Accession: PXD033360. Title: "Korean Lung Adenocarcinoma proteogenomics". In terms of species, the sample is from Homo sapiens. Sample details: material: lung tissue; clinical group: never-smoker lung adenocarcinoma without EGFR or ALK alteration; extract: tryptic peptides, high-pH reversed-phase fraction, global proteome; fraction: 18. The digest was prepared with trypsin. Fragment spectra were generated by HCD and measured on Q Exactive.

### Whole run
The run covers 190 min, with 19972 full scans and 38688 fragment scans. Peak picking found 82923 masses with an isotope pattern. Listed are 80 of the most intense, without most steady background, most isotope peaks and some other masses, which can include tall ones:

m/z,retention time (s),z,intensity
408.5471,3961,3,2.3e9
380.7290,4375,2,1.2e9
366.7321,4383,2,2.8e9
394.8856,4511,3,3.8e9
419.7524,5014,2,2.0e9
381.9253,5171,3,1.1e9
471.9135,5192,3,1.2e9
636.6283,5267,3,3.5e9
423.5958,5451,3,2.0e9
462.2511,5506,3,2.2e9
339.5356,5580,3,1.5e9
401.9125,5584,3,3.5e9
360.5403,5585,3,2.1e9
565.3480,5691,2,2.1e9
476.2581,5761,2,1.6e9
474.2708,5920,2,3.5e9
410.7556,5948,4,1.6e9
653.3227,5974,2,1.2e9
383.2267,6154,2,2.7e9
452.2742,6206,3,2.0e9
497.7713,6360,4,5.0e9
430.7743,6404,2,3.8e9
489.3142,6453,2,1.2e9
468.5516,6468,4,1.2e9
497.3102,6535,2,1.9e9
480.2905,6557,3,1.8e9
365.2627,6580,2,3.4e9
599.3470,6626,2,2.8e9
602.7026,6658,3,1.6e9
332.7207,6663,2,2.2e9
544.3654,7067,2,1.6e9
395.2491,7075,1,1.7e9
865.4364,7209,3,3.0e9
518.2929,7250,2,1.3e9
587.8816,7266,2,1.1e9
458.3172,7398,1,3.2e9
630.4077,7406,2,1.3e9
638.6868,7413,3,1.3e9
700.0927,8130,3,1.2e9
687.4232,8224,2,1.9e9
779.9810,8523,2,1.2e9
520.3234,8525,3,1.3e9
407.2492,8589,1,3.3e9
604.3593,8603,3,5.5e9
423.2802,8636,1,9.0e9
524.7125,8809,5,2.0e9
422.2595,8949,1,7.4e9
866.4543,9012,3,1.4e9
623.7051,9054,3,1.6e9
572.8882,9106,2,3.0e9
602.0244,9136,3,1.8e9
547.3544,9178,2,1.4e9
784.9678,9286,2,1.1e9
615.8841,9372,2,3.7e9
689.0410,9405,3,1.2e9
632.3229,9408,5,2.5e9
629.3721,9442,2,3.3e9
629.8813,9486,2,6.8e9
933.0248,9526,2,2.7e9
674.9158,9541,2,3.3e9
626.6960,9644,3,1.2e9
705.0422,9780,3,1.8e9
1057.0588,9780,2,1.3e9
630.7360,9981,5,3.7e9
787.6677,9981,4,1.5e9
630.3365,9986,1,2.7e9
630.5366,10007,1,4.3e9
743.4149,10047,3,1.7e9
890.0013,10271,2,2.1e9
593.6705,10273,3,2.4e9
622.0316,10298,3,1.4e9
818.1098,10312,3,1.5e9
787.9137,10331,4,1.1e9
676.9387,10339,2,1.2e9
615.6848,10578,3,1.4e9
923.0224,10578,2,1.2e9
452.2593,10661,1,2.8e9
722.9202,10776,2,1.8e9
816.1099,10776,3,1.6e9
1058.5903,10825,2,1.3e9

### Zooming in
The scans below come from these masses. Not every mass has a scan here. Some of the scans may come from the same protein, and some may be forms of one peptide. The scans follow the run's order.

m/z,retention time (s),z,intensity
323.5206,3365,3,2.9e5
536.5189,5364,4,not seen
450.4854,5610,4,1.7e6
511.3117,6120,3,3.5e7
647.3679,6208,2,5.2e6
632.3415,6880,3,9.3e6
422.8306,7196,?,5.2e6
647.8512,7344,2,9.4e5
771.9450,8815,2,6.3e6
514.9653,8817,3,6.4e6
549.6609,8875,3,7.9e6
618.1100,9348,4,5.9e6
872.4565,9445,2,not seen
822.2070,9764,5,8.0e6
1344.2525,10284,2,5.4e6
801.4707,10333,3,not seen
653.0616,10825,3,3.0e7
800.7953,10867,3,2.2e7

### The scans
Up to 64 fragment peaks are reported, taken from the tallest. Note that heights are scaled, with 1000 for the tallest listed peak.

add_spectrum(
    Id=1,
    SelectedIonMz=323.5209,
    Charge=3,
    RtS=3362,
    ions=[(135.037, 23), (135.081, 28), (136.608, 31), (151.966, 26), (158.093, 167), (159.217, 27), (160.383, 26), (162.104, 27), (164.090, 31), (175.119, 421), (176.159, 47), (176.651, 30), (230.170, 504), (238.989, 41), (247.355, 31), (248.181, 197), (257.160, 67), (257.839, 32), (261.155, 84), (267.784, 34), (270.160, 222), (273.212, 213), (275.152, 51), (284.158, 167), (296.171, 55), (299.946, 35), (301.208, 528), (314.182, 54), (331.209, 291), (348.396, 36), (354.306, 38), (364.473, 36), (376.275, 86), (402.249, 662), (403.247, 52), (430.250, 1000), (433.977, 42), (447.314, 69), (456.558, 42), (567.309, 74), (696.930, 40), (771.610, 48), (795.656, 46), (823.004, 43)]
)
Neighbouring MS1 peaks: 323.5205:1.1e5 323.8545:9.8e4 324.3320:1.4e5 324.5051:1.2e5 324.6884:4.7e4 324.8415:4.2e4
Leading candidate: [+229.1629]-AEHAGVR
Conf.: 98%
From: Pleckstrin homology domain-containing family A member 6 (PLEKHA6, Q9Y2H5)
Fragment matches: y1 175.119; y3 331.209; y4 402.249; b1 301.208; b2 430.250; b3 567.309; b3^2 284.158; y1-17 158.093; y2-17 257.160; y3-17 314.182; b3-18^2 275.152; a1 273.212; whole tag 230.170

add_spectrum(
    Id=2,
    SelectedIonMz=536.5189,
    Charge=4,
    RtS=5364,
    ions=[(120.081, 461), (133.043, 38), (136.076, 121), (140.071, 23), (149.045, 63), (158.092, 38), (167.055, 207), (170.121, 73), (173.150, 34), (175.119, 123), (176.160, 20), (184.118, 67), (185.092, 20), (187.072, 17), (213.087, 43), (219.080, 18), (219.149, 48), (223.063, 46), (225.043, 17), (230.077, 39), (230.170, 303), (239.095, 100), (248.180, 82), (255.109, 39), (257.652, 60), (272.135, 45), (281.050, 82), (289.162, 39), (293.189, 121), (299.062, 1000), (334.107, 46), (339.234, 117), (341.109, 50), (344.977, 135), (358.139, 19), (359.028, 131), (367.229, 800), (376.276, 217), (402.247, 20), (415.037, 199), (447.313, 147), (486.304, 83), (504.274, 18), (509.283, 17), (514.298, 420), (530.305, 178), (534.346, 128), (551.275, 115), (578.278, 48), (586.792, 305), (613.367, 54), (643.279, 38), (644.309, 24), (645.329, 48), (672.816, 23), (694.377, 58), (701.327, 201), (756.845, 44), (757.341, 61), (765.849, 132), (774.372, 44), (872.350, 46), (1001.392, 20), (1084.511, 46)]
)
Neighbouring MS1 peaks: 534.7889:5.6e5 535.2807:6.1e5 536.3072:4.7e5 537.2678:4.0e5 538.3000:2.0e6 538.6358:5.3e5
Leading candidate: [+229.1629]-HFVEGGDAGNREDQINR
Conf.: 99%
From: Large ribosomal subunit protein uL30 (RPL7, P18124)
Fragment matches: y1 175.119; y2 289.162; y3 402.247; y4 530.305; y5 645.329; y6 774.372; y9^2 551.275; y10^2 586.792; y11^2 644.309; y12^2 672.816; y13^2 701.327; y14^2 765.849; b1 367.229; b1^2 184.118; b2 514.298; b2^2 257.652; b3 613.367; y1-17 158.092; y2-17 272.135; y6-17 757.341; y9-17 1084.511; y10-17^2 578.278; y14-18^2 756.845; a1 339.234; a2 486.304; internal EG 187.072; internal GGD 230.077; internal DAGN 358.139; imm(F) 120.081; whole tag 230.170

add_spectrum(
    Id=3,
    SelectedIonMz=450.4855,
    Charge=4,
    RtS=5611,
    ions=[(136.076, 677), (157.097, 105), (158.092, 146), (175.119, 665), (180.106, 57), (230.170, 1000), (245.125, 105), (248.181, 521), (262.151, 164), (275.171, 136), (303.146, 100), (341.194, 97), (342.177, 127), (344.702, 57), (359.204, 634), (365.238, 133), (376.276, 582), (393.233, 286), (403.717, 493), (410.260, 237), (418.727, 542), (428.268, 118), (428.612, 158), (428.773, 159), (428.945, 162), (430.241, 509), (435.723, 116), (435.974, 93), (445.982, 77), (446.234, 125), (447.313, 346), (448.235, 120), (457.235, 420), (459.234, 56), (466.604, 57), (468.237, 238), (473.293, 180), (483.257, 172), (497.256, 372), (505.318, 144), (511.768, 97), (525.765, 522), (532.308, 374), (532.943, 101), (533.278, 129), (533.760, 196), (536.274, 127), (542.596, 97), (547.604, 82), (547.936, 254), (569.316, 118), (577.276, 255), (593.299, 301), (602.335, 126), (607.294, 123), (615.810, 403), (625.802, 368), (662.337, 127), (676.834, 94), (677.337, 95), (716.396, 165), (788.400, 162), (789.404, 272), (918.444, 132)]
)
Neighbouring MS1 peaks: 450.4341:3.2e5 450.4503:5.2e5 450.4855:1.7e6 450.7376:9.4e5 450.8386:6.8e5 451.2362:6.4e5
Leading candidate: [+229.1629]-YRPSMEGYRAPSR
Conf.: 99%
From: Catenin delta-1 (CTNND1, O60716)
Fragment matches: y1 175.119; y2 262.151; y3 359.204; y3^2 180.106; y4 430.241; y7^2 403.717; y8^2 468.237; y9^2 533.760; y10^2 577.276; y11^2 625.802; b1 393.233; b2^2 275.171; b6^2 497.256; b7^2 525.765; b8^2 607.294; b9^3 457.235; y1-17 158.092; y2-17 245.125; y3-18 341.194; y3-17 342.177; y5-17 569.316; y7-17 789.404; y8-17 918.444; y8-18^2 459.234; b2-17 532.308; b4-17 716.396; b9-17^2 676.834; a1 365.238; precursor-18^4 445.982; precursor-17^4 446.234; imm(Y) 136.076; whole tag 230.170; b9-17^2 M+1 677.337

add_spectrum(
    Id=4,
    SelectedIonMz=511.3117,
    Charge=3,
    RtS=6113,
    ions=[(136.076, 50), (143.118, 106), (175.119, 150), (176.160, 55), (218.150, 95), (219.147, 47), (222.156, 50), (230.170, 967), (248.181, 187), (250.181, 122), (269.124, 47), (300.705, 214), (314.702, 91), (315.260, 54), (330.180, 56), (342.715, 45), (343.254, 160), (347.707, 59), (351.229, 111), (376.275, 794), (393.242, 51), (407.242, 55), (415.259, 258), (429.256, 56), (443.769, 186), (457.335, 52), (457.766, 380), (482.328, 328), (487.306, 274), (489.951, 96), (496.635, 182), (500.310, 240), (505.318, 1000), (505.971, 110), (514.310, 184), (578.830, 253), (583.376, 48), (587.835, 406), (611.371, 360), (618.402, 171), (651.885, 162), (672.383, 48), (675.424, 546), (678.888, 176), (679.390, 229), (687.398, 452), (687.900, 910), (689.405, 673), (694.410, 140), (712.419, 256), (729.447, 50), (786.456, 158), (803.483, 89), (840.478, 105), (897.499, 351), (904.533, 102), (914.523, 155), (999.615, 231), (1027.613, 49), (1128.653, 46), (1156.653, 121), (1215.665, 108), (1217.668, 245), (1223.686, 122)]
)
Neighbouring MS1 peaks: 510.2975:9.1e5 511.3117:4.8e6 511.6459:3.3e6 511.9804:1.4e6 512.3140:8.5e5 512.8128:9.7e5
Leading candidate: [+229.1629]-LRETQGIEK[+229.1629]
Conf.: 99%
From: Catenin delta-1 (CTNND1, O60716)
Fragment matches: y1 376.275; y2 505.318; y3 618.402; y4 675.424; y5 803.483; y6 904.533; b1 343.254; b2^2 250.181; b3^2 314.702; b4 729.447; b5^2 429.256; b6 914.523; b6^2 457.766; b7 1027.613; b7^2 514.310; b8 1156.653; b8^2 578.830; y2-18 487.306; y5-17 786.456; y5-18^2 393.242; b2-17 482.328; b3-17 611.371; b4-17 712.419; b5-17 840.478; b6-17 897.499; a1 315.260; a7 999.615; a8 1128.653; whole tag 230.170

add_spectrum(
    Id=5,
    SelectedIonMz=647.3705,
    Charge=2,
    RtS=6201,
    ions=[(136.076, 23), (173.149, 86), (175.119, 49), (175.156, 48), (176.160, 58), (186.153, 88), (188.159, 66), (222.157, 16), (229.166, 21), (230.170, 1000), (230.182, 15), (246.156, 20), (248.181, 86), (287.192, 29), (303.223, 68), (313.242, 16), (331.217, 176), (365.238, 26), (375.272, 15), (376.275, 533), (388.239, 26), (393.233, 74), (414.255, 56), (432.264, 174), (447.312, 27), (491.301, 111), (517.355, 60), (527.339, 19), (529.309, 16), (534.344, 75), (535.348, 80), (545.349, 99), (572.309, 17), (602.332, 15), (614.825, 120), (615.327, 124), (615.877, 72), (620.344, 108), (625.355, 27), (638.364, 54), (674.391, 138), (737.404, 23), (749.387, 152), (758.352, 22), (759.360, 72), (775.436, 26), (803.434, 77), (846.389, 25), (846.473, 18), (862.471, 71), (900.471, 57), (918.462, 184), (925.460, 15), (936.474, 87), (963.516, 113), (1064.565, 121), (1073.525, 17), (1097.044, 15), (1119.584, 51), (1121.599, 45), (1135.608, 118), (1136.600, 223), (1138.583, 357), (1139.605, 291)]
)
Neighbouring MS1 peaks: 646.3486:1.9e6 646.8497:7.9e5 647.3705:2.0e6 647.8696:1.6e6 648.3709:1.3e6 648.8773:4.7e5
Leading candidate: [+229.1629]-TTIEEDK[+229.1629]
Conf.: 99%
From: Actin-histidine N-methyltransferase (SETD3, Q86TU7)
Fragment matches: y1 376.275; y2 491.301; y3 620.344; y4 749.387; y5 862.471; y6 963.516; b1 331.217; b2 432.264; b3 545.349; b4 674.391; b5 803.434; b6 918.462; y3-18 602.332; b2-18 414.255; b3-18 527.339; a1 303.223; a3 517.355; a5 775.436; precursor-18^2 638.364; whole tag 230.170

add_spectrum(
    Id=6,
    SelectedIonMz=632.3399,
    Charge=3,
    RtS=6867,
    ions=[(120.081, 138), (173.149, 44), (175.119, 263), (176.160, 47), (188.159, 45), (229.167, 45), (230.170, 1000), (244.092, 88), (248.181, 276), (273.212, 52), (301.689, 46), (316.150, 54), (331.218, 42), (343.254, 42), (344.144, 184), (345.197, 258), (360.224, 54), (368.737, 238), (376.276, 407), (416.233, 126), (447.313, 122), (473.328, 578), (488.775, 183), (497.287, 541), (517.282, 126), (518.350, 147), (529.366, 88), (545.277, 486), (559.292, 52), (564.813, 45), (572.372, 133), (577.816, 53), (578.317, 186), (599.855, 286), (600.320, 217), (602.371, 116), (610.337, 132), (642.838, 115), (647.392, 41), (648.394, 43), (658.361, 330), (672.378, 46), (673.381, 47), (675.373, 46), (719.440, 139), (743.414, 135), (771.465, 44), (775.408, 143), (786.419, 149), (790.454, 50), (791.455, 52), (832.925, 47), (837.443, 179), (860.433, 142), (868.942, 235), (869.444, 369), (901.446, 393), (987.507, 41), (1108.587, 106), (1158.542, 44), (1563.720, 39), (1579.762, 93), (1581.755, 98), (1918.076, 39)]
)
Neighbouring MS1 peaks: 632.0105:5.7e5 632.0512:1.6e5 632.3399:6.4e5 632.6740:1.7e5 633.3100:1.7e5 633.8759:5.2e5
Leading candidate: unknown

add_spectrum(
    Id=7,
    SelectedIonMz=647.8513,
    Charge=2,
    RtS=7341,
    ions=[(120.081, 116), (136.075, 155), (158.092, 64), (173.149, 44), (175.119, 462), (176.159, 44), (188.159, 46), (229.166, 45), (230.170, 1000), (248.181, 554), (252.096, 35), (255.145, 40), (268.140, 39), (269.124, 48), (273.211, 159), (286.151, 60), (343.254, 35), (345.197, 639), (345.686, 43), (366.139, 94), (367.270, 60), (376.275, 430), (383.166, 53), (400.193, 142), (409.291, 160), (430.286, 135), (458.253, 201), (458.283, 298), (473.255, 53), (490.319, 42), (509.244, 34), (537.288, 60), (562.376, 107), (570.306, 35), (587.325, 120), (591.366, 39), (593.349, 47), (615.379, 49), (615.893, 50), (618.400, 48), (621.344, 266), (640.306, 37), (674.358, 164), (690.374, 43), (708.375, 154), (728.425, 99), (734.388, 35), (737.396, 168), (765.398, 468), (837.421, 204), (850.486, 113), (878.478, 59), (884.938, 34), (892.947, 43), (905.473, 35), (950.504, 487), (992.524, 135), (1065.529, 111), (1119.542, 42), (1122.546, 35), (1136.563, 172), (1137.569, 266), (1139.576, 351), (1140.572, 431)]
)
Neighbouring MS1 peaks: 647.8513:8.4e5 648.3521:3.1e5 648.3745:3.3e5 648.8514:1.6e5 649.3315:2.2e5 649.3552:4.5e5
Leading candidate: [+229.1629]-DLYSGLNQR
Conf.: 99%
From: T-cell surface glycoprotein CD3 epsilon chain (CD3E, P07766)
Fragment matches: y1 175.119; y5 587.325; y6 674.358; y7 837.421; y8 950.504; b1 345.197; b2 458.283; b3 621.344; b4 708.375; b5 765.398; b6 878.478; b7 992.524; y1-17 158.092; y2-17 286.151; y3-17 400.193; a2 430.286; a3 593.349; a6 850.486; imm(Y) 136.075; whole tag 230.170

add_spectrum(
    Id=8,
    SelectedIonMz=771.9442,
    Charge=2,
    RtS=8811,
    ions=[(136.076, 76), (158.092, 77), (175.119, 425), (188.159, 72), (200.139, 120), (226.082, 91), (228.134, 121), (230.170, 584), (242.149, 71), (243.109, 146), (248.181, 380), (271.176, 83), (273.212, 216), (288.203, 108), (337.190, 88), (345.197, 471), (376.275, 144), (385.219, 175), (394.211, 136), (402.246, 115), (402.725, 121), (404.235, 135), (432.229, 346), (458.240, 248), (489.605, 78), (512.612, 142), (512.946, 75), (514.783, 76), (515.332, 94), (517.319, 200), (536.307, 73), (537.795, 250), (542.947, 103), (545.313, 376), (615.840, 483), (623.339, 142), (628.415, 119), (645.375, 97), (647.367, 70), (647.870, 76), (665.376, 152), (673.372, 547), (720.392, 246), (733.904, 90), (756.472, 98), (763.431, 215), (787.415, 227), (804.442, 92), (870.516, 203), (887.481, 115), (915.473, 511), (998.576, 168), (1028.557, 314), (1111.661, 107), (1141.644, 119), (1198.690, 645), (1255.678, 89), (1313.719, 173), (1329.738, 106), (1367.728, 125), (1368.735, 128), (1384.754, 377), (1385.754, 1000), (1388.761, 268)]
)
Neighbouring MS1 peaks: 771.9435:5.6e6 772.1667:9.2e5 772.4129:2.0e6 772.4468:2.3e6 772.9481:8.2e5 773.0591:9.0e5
Leading candidate: [+229.1629]-DSLQNQLINIR
Conf.: 99%
From: Pleckstrin homology domain-containing family A member 6 (PLEKHA6, Q9Y2H5)
Fragment matches: y1 175.119; y2 288.203; y3 402.246; y4 515.332; y5 628.415; y6 756.472; y7 870.516; y8 998.576; y9 1111.661; y10 1198.690; b1 345.197; b2 432.229; b3 545.313; b4 673.372; b5 787.415; b6 915.473; b7 1028.557; b8 1141.644; b9 1255.678; y1-17 158.092; y2-17 271.176; y3-17 385.219; a2 404.235; a3 517.319; a4 645.375; a6 887.481; precursor-17^2 763.431; internal IN-28 200.139; internal IN 228.134; internal LQ 242.149; internal QN 243.109; whole tag 230.170

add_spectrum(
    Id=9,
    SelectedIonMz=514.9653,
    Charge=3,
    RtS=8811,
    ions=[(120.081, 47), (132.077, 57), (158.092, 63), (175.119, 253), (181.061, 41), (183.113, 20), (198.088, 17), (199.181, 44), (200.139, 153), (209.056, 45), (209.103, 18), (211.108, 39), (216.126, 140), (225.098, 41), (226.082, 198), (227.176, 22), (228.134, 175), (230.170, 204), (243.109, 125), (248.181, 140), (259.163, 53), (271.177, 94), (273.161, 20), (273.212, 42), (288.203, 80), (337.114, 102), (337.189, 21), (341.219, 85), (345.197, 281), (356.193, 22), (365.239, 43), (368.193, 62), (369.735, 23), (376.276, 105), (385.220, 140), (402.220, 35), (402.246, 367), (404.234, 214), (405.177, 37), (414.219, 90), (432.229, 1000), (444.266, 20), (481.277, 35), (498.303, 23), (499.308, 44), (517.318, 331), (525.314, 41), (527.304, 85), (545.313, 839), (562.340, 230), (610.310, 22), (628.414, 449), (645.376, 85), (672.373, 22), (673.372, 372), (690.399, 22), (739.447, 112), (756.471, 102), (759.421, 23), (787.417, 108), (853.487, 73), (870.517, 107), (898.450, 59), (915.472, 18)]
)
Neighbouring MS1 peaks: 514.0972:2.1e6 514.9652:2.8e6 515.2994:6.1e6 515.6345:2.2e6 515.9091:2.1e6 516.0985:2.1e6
The same neutral mass as scan 8, in a different charge state and at about the same time. The peaks in common include scan 8's b5, b6, y1, y2, y3, y5, y6 and y7.
Leading candidate: [+229.1629]-DSLQNQLINIR
Conf.: 99%
From: Pleckstrin homology domain-containing family A member 6 (PLEKHA6, Q9Y2H5)
Fragment matches: y1 175.119; y2 288.203; y3 402.246; y5 628.414; y6 756.471; y7 870.517; b1 345.197; b2 432.229; b3 545.313; b4 673.372; b5 787.417; b6 915.472; y1-17 158.092; y2-17 271.177; y3-17 385.220; y4-17 498.303; y6-17 739.447; y7-17 853.487; b2-18 414.219; b3-18 527.304; b6-17 898.450; a2 404.234; a3 517.318; a4 645.376; a5 759.421; internal LI-28 199.181; internal IN-28 200.139; internal LI 227.176; internal IN 228.134; internal QN 243.109; internal LIN 341.219; internal LQN 356.193; whole tag 230.170

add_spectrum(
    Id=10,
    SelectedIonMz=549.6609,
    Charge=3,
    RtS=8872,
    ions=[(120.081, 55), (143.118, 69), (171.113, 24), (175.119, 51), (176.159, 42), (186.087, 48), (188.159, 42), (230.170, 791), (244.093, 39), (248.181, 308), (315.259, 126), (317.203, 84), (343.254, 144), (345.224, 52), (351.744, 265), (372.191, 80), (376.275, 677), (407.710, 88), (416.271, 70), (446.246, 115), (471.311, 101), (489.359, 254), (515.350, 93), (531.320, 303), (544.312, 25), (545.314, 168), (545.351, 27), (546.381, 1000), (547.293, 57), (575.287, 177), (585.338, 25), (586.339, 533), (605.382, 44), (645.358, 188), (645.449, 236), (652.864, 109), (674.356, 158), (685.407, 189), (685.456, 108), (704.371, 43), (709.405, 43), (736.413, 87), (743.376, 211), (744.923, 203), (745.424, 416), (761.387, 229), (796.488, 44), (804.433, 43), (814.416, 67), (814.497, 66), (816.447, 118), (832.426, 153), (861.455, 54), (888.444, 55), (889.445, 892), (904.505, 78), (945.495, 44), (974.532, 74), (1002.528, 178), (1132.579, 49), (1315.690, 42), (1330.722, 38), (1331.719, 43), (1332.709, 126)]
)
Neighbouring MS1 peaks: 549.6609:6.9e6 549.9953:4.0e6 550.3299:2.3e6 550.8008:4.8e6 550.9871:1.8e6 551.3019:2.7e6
Leading candidate: [+229.1629]-IQDVMEGLRK[+229.1629]
Conf.: 98%
From: Pleckstrin homology domain-containing family A member 6 (PLEKHA6, Q9Y2H5)
Fragment matches: y1 376.275; y4^2 351.744; y7^2 531.320; y9^2 652.864; b1 343.254; b2 471.311; b3 586.339; b4 685.407; b5 816.447; b6 945.495; y2-17 515.350; y4-17 685.456; y5-17 814.497; a1 315.259; whole tag 230.170
Probably mixed in: [+229.1629]-SVEESAGLVGLK[+229.1629] (3+, m/z 549.66): b2 416.271; y2 489.359; b3 545.314; y3 546.381; y4 645.449; b4 674.356; b5 761.387; b6 832.426; b7 889.445; b8 1002.528

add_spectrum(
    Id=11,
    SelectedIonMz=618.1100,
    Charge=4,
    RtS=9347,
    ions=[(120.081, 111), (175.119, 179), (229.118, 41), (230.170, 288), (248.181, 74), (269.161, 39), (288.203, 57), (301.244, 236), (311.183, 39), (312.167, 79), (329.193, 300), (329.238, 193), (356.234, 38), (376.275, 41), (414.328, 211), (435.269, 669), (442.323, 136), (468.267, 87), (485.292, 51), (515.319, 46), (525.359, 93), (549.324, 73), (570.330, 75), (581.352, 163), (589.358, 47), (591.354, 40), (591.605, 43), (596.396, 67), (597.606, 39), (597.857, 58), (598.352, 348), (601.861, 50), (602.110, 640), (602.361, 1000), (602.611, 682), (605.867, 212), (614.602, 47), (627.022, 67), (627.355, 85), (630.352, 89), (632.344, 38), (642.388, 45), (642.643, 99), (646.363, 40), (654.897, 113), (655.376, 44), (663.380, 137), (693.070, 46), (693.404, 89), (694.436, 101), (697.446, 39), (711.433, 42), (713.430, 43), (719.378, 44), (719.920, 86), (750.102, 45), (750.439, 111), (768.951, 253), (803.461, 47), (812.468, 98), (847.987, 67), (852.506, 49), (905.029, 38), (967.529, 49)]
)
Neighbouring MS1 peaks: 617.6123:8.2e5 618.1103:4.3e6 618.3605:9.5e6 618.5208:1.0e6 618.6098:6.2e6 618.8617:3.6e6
Leading candidate: [+229.1629]-VIM[+15.9949]ATNRIDILDSALLRPGR
Conf.: 99%
From: 26S proteasome regulatory subunit 8 (PSMC5, P62195)
Fragment matches: y1 175.119; y3 329.193; y4 485.292; y6^2 356.234; y8^2 435.269; y10^2 549.324; y11^2 605.867; y12^2 663.380; y13^2 719.920; y15^3 570.330; b1 329.238; b2 442.323; b3 589.358; b9^2 630.352; y3-18 311.183; y3-17 312.167; y4-17 468.267; y5-17 581.352; y6-17 694.436; y8-17 852.506; y9-17 967.529; b3-64 525.359; b4-64 596.396; b4-18 642.388; b5-64 697.446; a1 301.244; a2 414.328; precursor-64^4 602.110; whole tag 230.170; precursor-64^4 M+1 602.361; precursor-64^4 M+2 602.611

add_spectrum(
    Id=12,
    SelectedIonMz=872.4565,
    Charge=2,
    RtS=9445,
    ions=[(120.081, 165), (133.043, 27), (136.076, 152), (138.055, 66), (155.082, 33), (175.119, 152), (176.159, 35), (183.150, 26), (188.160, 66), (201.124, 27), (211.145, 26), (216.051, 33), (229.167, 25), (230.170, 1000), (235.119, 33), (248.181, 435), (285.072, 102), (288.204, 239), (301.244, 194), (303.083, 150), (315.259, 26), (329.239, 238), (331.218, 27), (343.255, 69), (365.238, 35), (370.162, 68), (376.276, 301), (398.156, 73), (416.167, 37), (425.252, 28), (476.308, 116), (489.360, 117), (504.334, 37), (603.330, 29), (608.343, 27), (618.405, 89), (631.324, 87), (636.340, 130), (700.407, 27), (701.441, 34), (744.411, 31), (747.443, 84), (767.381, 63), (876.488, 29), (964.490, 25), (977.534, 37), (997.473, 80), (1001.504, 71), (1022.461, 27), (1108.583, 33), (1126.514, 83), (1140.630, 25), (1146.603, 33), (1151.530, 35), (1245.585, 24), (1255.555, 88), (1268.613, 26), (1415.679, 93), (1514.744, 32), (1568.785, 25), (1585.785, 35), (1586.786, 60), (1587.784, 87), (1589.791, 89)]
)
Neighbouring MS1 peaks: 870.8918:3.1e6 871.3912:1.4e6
Leading candidate: [+229.1629]-VFC[+57.0215]MTEEELK[+229.1629]
Conf.: 99%
From: Actin-histidine N-methyltransferase (SETD3, Q86TU7)
Fragment matches: y1 376.276; y2 489.360; y3 618.405; y4 747.443; y5 876.488; y6 977.534; y7 1108.583; y8 1268.613; y9 1415.679; b1 329.239; b2 476.308; b3 636.340; b4 767.381; b6 997.473; b7 1126.514; b8 1255.555; a1 301.244; a3 608.343; imm(F) 120.081; imm(C(cam)) 133.043; whole tag 230.170

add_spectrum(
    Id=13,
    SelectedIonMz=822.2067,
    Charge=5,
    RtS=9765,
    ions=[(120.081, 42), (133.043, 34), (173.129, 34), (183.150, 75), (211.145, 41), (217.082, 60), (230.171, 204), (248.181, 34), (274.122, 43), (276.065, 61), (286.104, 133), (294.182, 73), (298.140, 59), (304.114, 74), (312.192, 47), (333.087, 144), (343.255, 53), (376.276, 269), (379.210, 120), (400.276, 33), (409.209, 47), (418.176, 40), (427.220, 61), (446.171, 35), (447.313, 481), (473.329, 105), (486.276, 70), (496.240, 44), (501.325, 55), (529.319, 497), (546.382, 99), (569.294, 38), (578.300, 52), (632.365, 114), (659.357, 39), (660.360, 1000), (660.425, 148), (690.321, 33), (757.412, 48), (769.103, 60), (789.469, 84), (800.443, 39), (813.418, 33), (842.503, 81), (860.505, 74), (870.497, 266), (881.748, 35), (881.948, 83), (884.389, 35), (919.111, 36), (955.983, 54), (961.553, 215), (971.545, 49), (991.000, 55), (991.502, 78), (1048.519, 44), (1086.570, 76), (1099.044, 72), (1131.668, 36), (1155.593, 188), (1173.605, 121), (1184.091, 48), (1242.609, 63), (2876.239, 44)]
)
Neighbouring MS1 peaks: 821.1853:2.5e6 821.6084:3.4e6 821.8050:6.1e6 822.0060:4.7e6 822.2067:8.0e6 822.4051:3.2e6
Leading candidate: [+229.1629]-IGEMPLTDSILC[+57.0215]DGLTDAFHNC[+57.0215]HM[+15.9949]GITAENVAK[+229.1629] with an M+2 precursor
Conf.: 95%
From: Acetyl-CoA acetyltransferase, cytosolic (ACAT2, Q9BWD1)
Fragment matches: y1 376.276; y2 447.313; y3 546.382; y4 660.425; y5 789.469; y6 860.505; y7 961.553; y9 1131.668; b1 343.255; b2 400.276; b3 529.319; b4 660.360; b5 757.412; b6 870.497; b7 971.545; b8 1086.570; b9 1173.605; b9-18 1155.593; a3 501.325; a4 632.365; a6 842.503; internal PL-28 183.150; internal PL 211.145; internal TD 217.082; internal LC[+57.0215] 274.122; internal C[+57.0215]D 276.065; internal TDS-18 286.104; internal PLT-18 294.182; internal TDS 304.114; internal PLT 312.192; internal C[+57.0215]DG 333.087; internal PLTD 427.220; internal LC[+57.0215]DG 446.171; imm(F) 120.081; imm(C(cam)) 133.043; whole tag 230.171

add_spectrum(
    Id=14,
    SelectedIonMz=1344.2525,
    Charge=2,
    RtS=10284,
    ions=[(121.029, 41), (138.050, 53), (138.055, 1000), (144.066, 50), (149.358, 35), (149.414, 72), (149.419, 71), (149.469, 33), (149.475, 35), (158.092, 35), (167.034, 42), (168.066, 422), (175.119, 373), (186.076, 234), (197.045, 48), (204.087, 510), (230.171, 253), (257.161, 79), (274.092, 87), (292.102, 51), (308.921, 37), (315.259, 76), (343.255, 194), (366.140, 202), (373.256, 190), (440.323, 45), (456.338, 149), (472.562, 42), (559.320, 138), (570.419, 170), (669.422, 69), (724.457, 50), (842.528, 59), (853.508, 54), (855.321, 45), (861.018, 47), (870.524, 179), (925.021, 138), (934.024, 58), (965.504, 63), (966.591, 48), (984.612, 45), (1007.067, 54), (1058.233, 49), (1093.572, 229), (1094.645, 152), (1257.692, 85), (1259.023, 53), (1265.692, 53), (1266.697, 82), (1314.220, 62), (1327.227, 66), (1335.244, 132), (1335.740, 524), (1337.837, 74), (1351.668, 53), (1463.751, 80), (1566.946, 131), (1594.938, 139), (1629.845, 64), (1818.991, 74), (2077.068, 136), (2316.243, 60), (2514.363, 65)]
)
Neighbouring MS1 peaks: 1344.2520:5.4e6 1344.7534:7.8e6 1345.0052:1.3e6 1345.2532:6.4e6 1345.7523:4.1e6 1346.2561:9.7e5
Leading candidate: [+229.1629]-LLREELQLLQEQGSYVGEVVR
Conf.: 99%
From: 26S proteasome regulatory subunit 8 (PSMC5, P62195)
Fragment matches: y1 175.119; y3 373.256; y5 559.320; y9 965.504; y10 1093.572; y13 1463.751; b1 343.255; b2 456.338; b5 870.524; b9 1337.837; b11 1594.938; b14^2 934.024; y1-17 158.092; y2-17 257.161; b4-17 724.457; b6-17 966.591; b7-17 1094.645; b14-18^2 925.021; a1 315.259; a5 842.528; a11 1566.946; precursor-18^2 1335.244; precursor-17^2 1335.740; whole tag 230.171

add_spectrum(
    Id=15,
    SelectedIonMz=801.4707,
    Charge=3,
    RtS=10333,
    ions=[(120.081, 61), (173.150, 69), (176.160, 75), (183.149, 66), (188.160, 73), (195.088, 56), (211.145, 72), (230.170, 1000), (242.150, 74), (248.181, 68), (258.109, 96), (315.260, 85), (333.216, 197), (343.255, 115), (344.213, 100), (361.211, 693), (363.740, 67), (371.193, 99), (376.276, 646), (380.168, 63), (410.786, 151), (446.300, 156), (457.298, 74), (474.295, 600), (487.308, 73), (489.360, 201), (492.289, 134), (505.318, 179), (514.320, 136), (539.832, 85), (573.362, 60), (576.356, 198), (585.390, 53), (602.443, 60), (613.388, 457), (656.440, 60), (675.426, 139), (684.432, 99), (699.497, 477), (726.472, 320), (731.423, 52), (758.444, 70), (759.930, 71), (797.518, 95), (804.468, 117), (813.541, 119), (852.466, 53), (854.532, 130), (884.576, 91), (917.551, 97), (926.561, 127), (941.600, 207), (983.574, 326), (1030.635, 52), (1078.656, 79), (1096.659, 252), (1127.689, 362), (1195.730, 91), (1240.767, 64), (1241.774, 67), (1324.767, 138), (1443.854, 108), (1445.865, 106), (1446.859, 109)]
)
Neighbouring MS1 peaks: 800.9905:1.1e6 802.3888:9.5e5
Leading candidate: [+229.1629]-NLGVIQELVEHGANPLLK[+229.1629]
Conf.: 90%
From: Ankyrin repeat domain-containing protein 16 (ANKRD16, Q6P6B7)
Fragment matches: y1 376.276; y2 489.360; y3 602.443; y4 699.497; y5 813.541; y6 884.576; y7 941.600; y8 1078.656; y8^2 539.832; b1 344.213; b2 457.298; b3 514.320; b4 613.388; b5 726.472; b6 854.532; b7 983.574; b8 1096.659; b9 1195.730; b10 1324.767; b11^2 731.423; b12^2 759.930; b14^2 852.466; a4 585.390; internal IQE 371.193; internal HGAN 380.168; whole tag 230.170

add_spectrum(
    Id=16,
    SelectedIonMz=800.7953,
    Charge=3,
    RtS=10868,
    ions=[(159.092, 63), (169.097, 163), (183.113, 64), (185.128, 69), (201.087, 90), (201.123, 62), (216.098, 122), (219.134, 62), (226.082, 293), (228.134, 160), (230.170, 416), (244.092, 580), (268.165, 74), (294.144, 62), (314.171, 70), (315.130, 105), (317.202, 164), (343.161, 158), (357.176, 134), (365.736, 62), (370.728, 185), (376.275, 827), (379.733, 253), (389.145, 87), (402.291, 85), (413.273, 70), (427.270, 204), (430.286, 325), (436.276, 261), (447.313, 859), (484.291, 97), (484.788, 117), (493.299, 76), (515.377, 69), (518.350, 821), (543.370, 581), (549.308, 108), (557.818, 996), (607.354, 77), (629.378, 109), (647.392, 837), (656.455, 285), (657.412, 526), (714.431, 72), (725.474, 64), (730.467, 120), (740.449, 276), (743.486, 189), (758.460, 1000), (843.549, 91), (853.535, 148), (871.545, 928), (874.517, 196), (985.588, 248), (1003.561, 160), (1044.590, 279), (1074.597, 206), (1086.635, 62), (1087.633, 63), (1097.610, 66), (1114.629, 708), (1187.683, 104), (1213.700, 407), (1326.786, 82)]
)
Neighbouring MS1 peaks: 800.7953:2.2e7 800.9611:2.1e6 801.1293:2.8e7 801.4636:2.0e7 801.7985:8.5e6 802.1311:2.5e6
Leading candidate: [+229.1629]-SILNTINEVIAENLEAAK[+229.1629]
Conf.: 99%
From: Catenin delta-1 (CTNND1, O60716)
Fragment matches: y1 376.275; y2 447.313; y3 518.350; y4 647.392; y6 874.517; y7 1003.561; y8 1074.597; y9 1187.683; b1 317.202; b2 430.286; b3 543.370; b4 657.412; b5 758.460; b6 871.545; b7 985.588; b8 1114.629; b9 1213.700; b10 1326.786; y4-18 629.378; b5-18 740.449; b6-18 853.535; b8-17 1097.610; a2 402.291; a3 515.377; a5 730.467; a6 843.549; a8 1086.635; internal IA 185.128; internal AE 201.087; internal NT 216.098; internal NE-18 226.082; internal LN 228.134; internal NE 244.092; internal IAE 314.171; internal AEN 315.130; internal NEV 343.161; internal INE 357.176; whole tag 230.170; a8 M+1 1087.633

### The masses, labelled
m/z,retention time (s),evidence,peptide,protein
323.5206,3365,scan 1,[+229.1629]-AEHAGVR,PLEKHA6
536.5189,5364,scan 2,[+229.1629]-HFVEGGDAGNREDQINR,RPL7
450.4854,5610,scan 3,[+229.1629]-YRPSMEGYRAPSR,CTNND1
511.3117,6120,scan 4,[+229.1629]-LRETQGIEK[+229.1629],CTNND1
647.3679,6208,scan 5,[+229.1629]-TTIEEDK[+229.1629],SETD3
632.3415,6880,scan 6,not assigned,-
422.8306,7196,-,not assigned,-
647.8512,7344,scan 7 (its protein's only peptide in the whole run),[+229.1629]-DLYSGLNQR,CD3E (rests on one peptide)
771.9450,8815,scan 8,[+229.1629]-DSLQNQLINIR,PLEKHA6
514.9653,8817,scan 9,[+229.1629]-DSLQNQLINIR,PLEKHA6
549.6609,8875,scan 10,[+229.1629]-IQDVMEGLRK[+229.1629],PLEKHA6
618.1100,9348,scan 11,[+229.1629]-VIM[+15.9949]ATNRIDILDSALLRPGR,PSMC5
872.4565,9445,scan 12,[+229.1629]-VFC[+57.0215]MTEEELK[+229.1629],SETD3
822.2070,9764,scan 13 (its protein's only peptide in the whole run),[+229.1629]-IGEMPLTDSILC[+57.0215]DGLTDAFHNC[+57.0215]HM[+15.9949]GITAENVAK[+229.1629] with an M+2 precursor,ACAT2 (rests on one peptide)
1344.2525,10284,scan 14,[+229.1629]-LLREELQLLQEQGSYVGEVVR,PSMC5
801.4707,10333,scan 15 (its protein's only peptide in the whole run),[+229.1629]-NLGVIQELVEHGANPLLK[+229.1629],ANKRD16 (rests on one peptide)
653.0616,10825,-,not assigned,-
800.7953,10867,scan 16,[+229.1629]-SILNTINEVIAENLEAAK[+229.1629],CTNND1

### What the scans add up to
- Scans 1, 8, 9 and 10: 3 peptides of Pleckstrin homology domain-containing family A member 6 (PLEKHA6, Q9Y2H5). These scans cover residues 128-134, 590-600 and 655-664 of its 1048 residues.
- Scans 3, 4 and 16: 3 peptides of Catenin delta-1 (CTNND1, O60716). These scans cover residues 241-253, 777-794 and 796-804 of its 968 residues.
- Scans 5 and 12: 2 peptides of Actin-histidine N-methyltransferase (SETD3, Q86TU7). These scans cover residues 387-396 and 443-449 of its 594 residues.
- Scans 11 and 14: 2 peptides of 26S proteasome regulatory subunit 8 (PSMC5, P62195). These scans cover residues 58-78 and 291-310 of its 406 residues.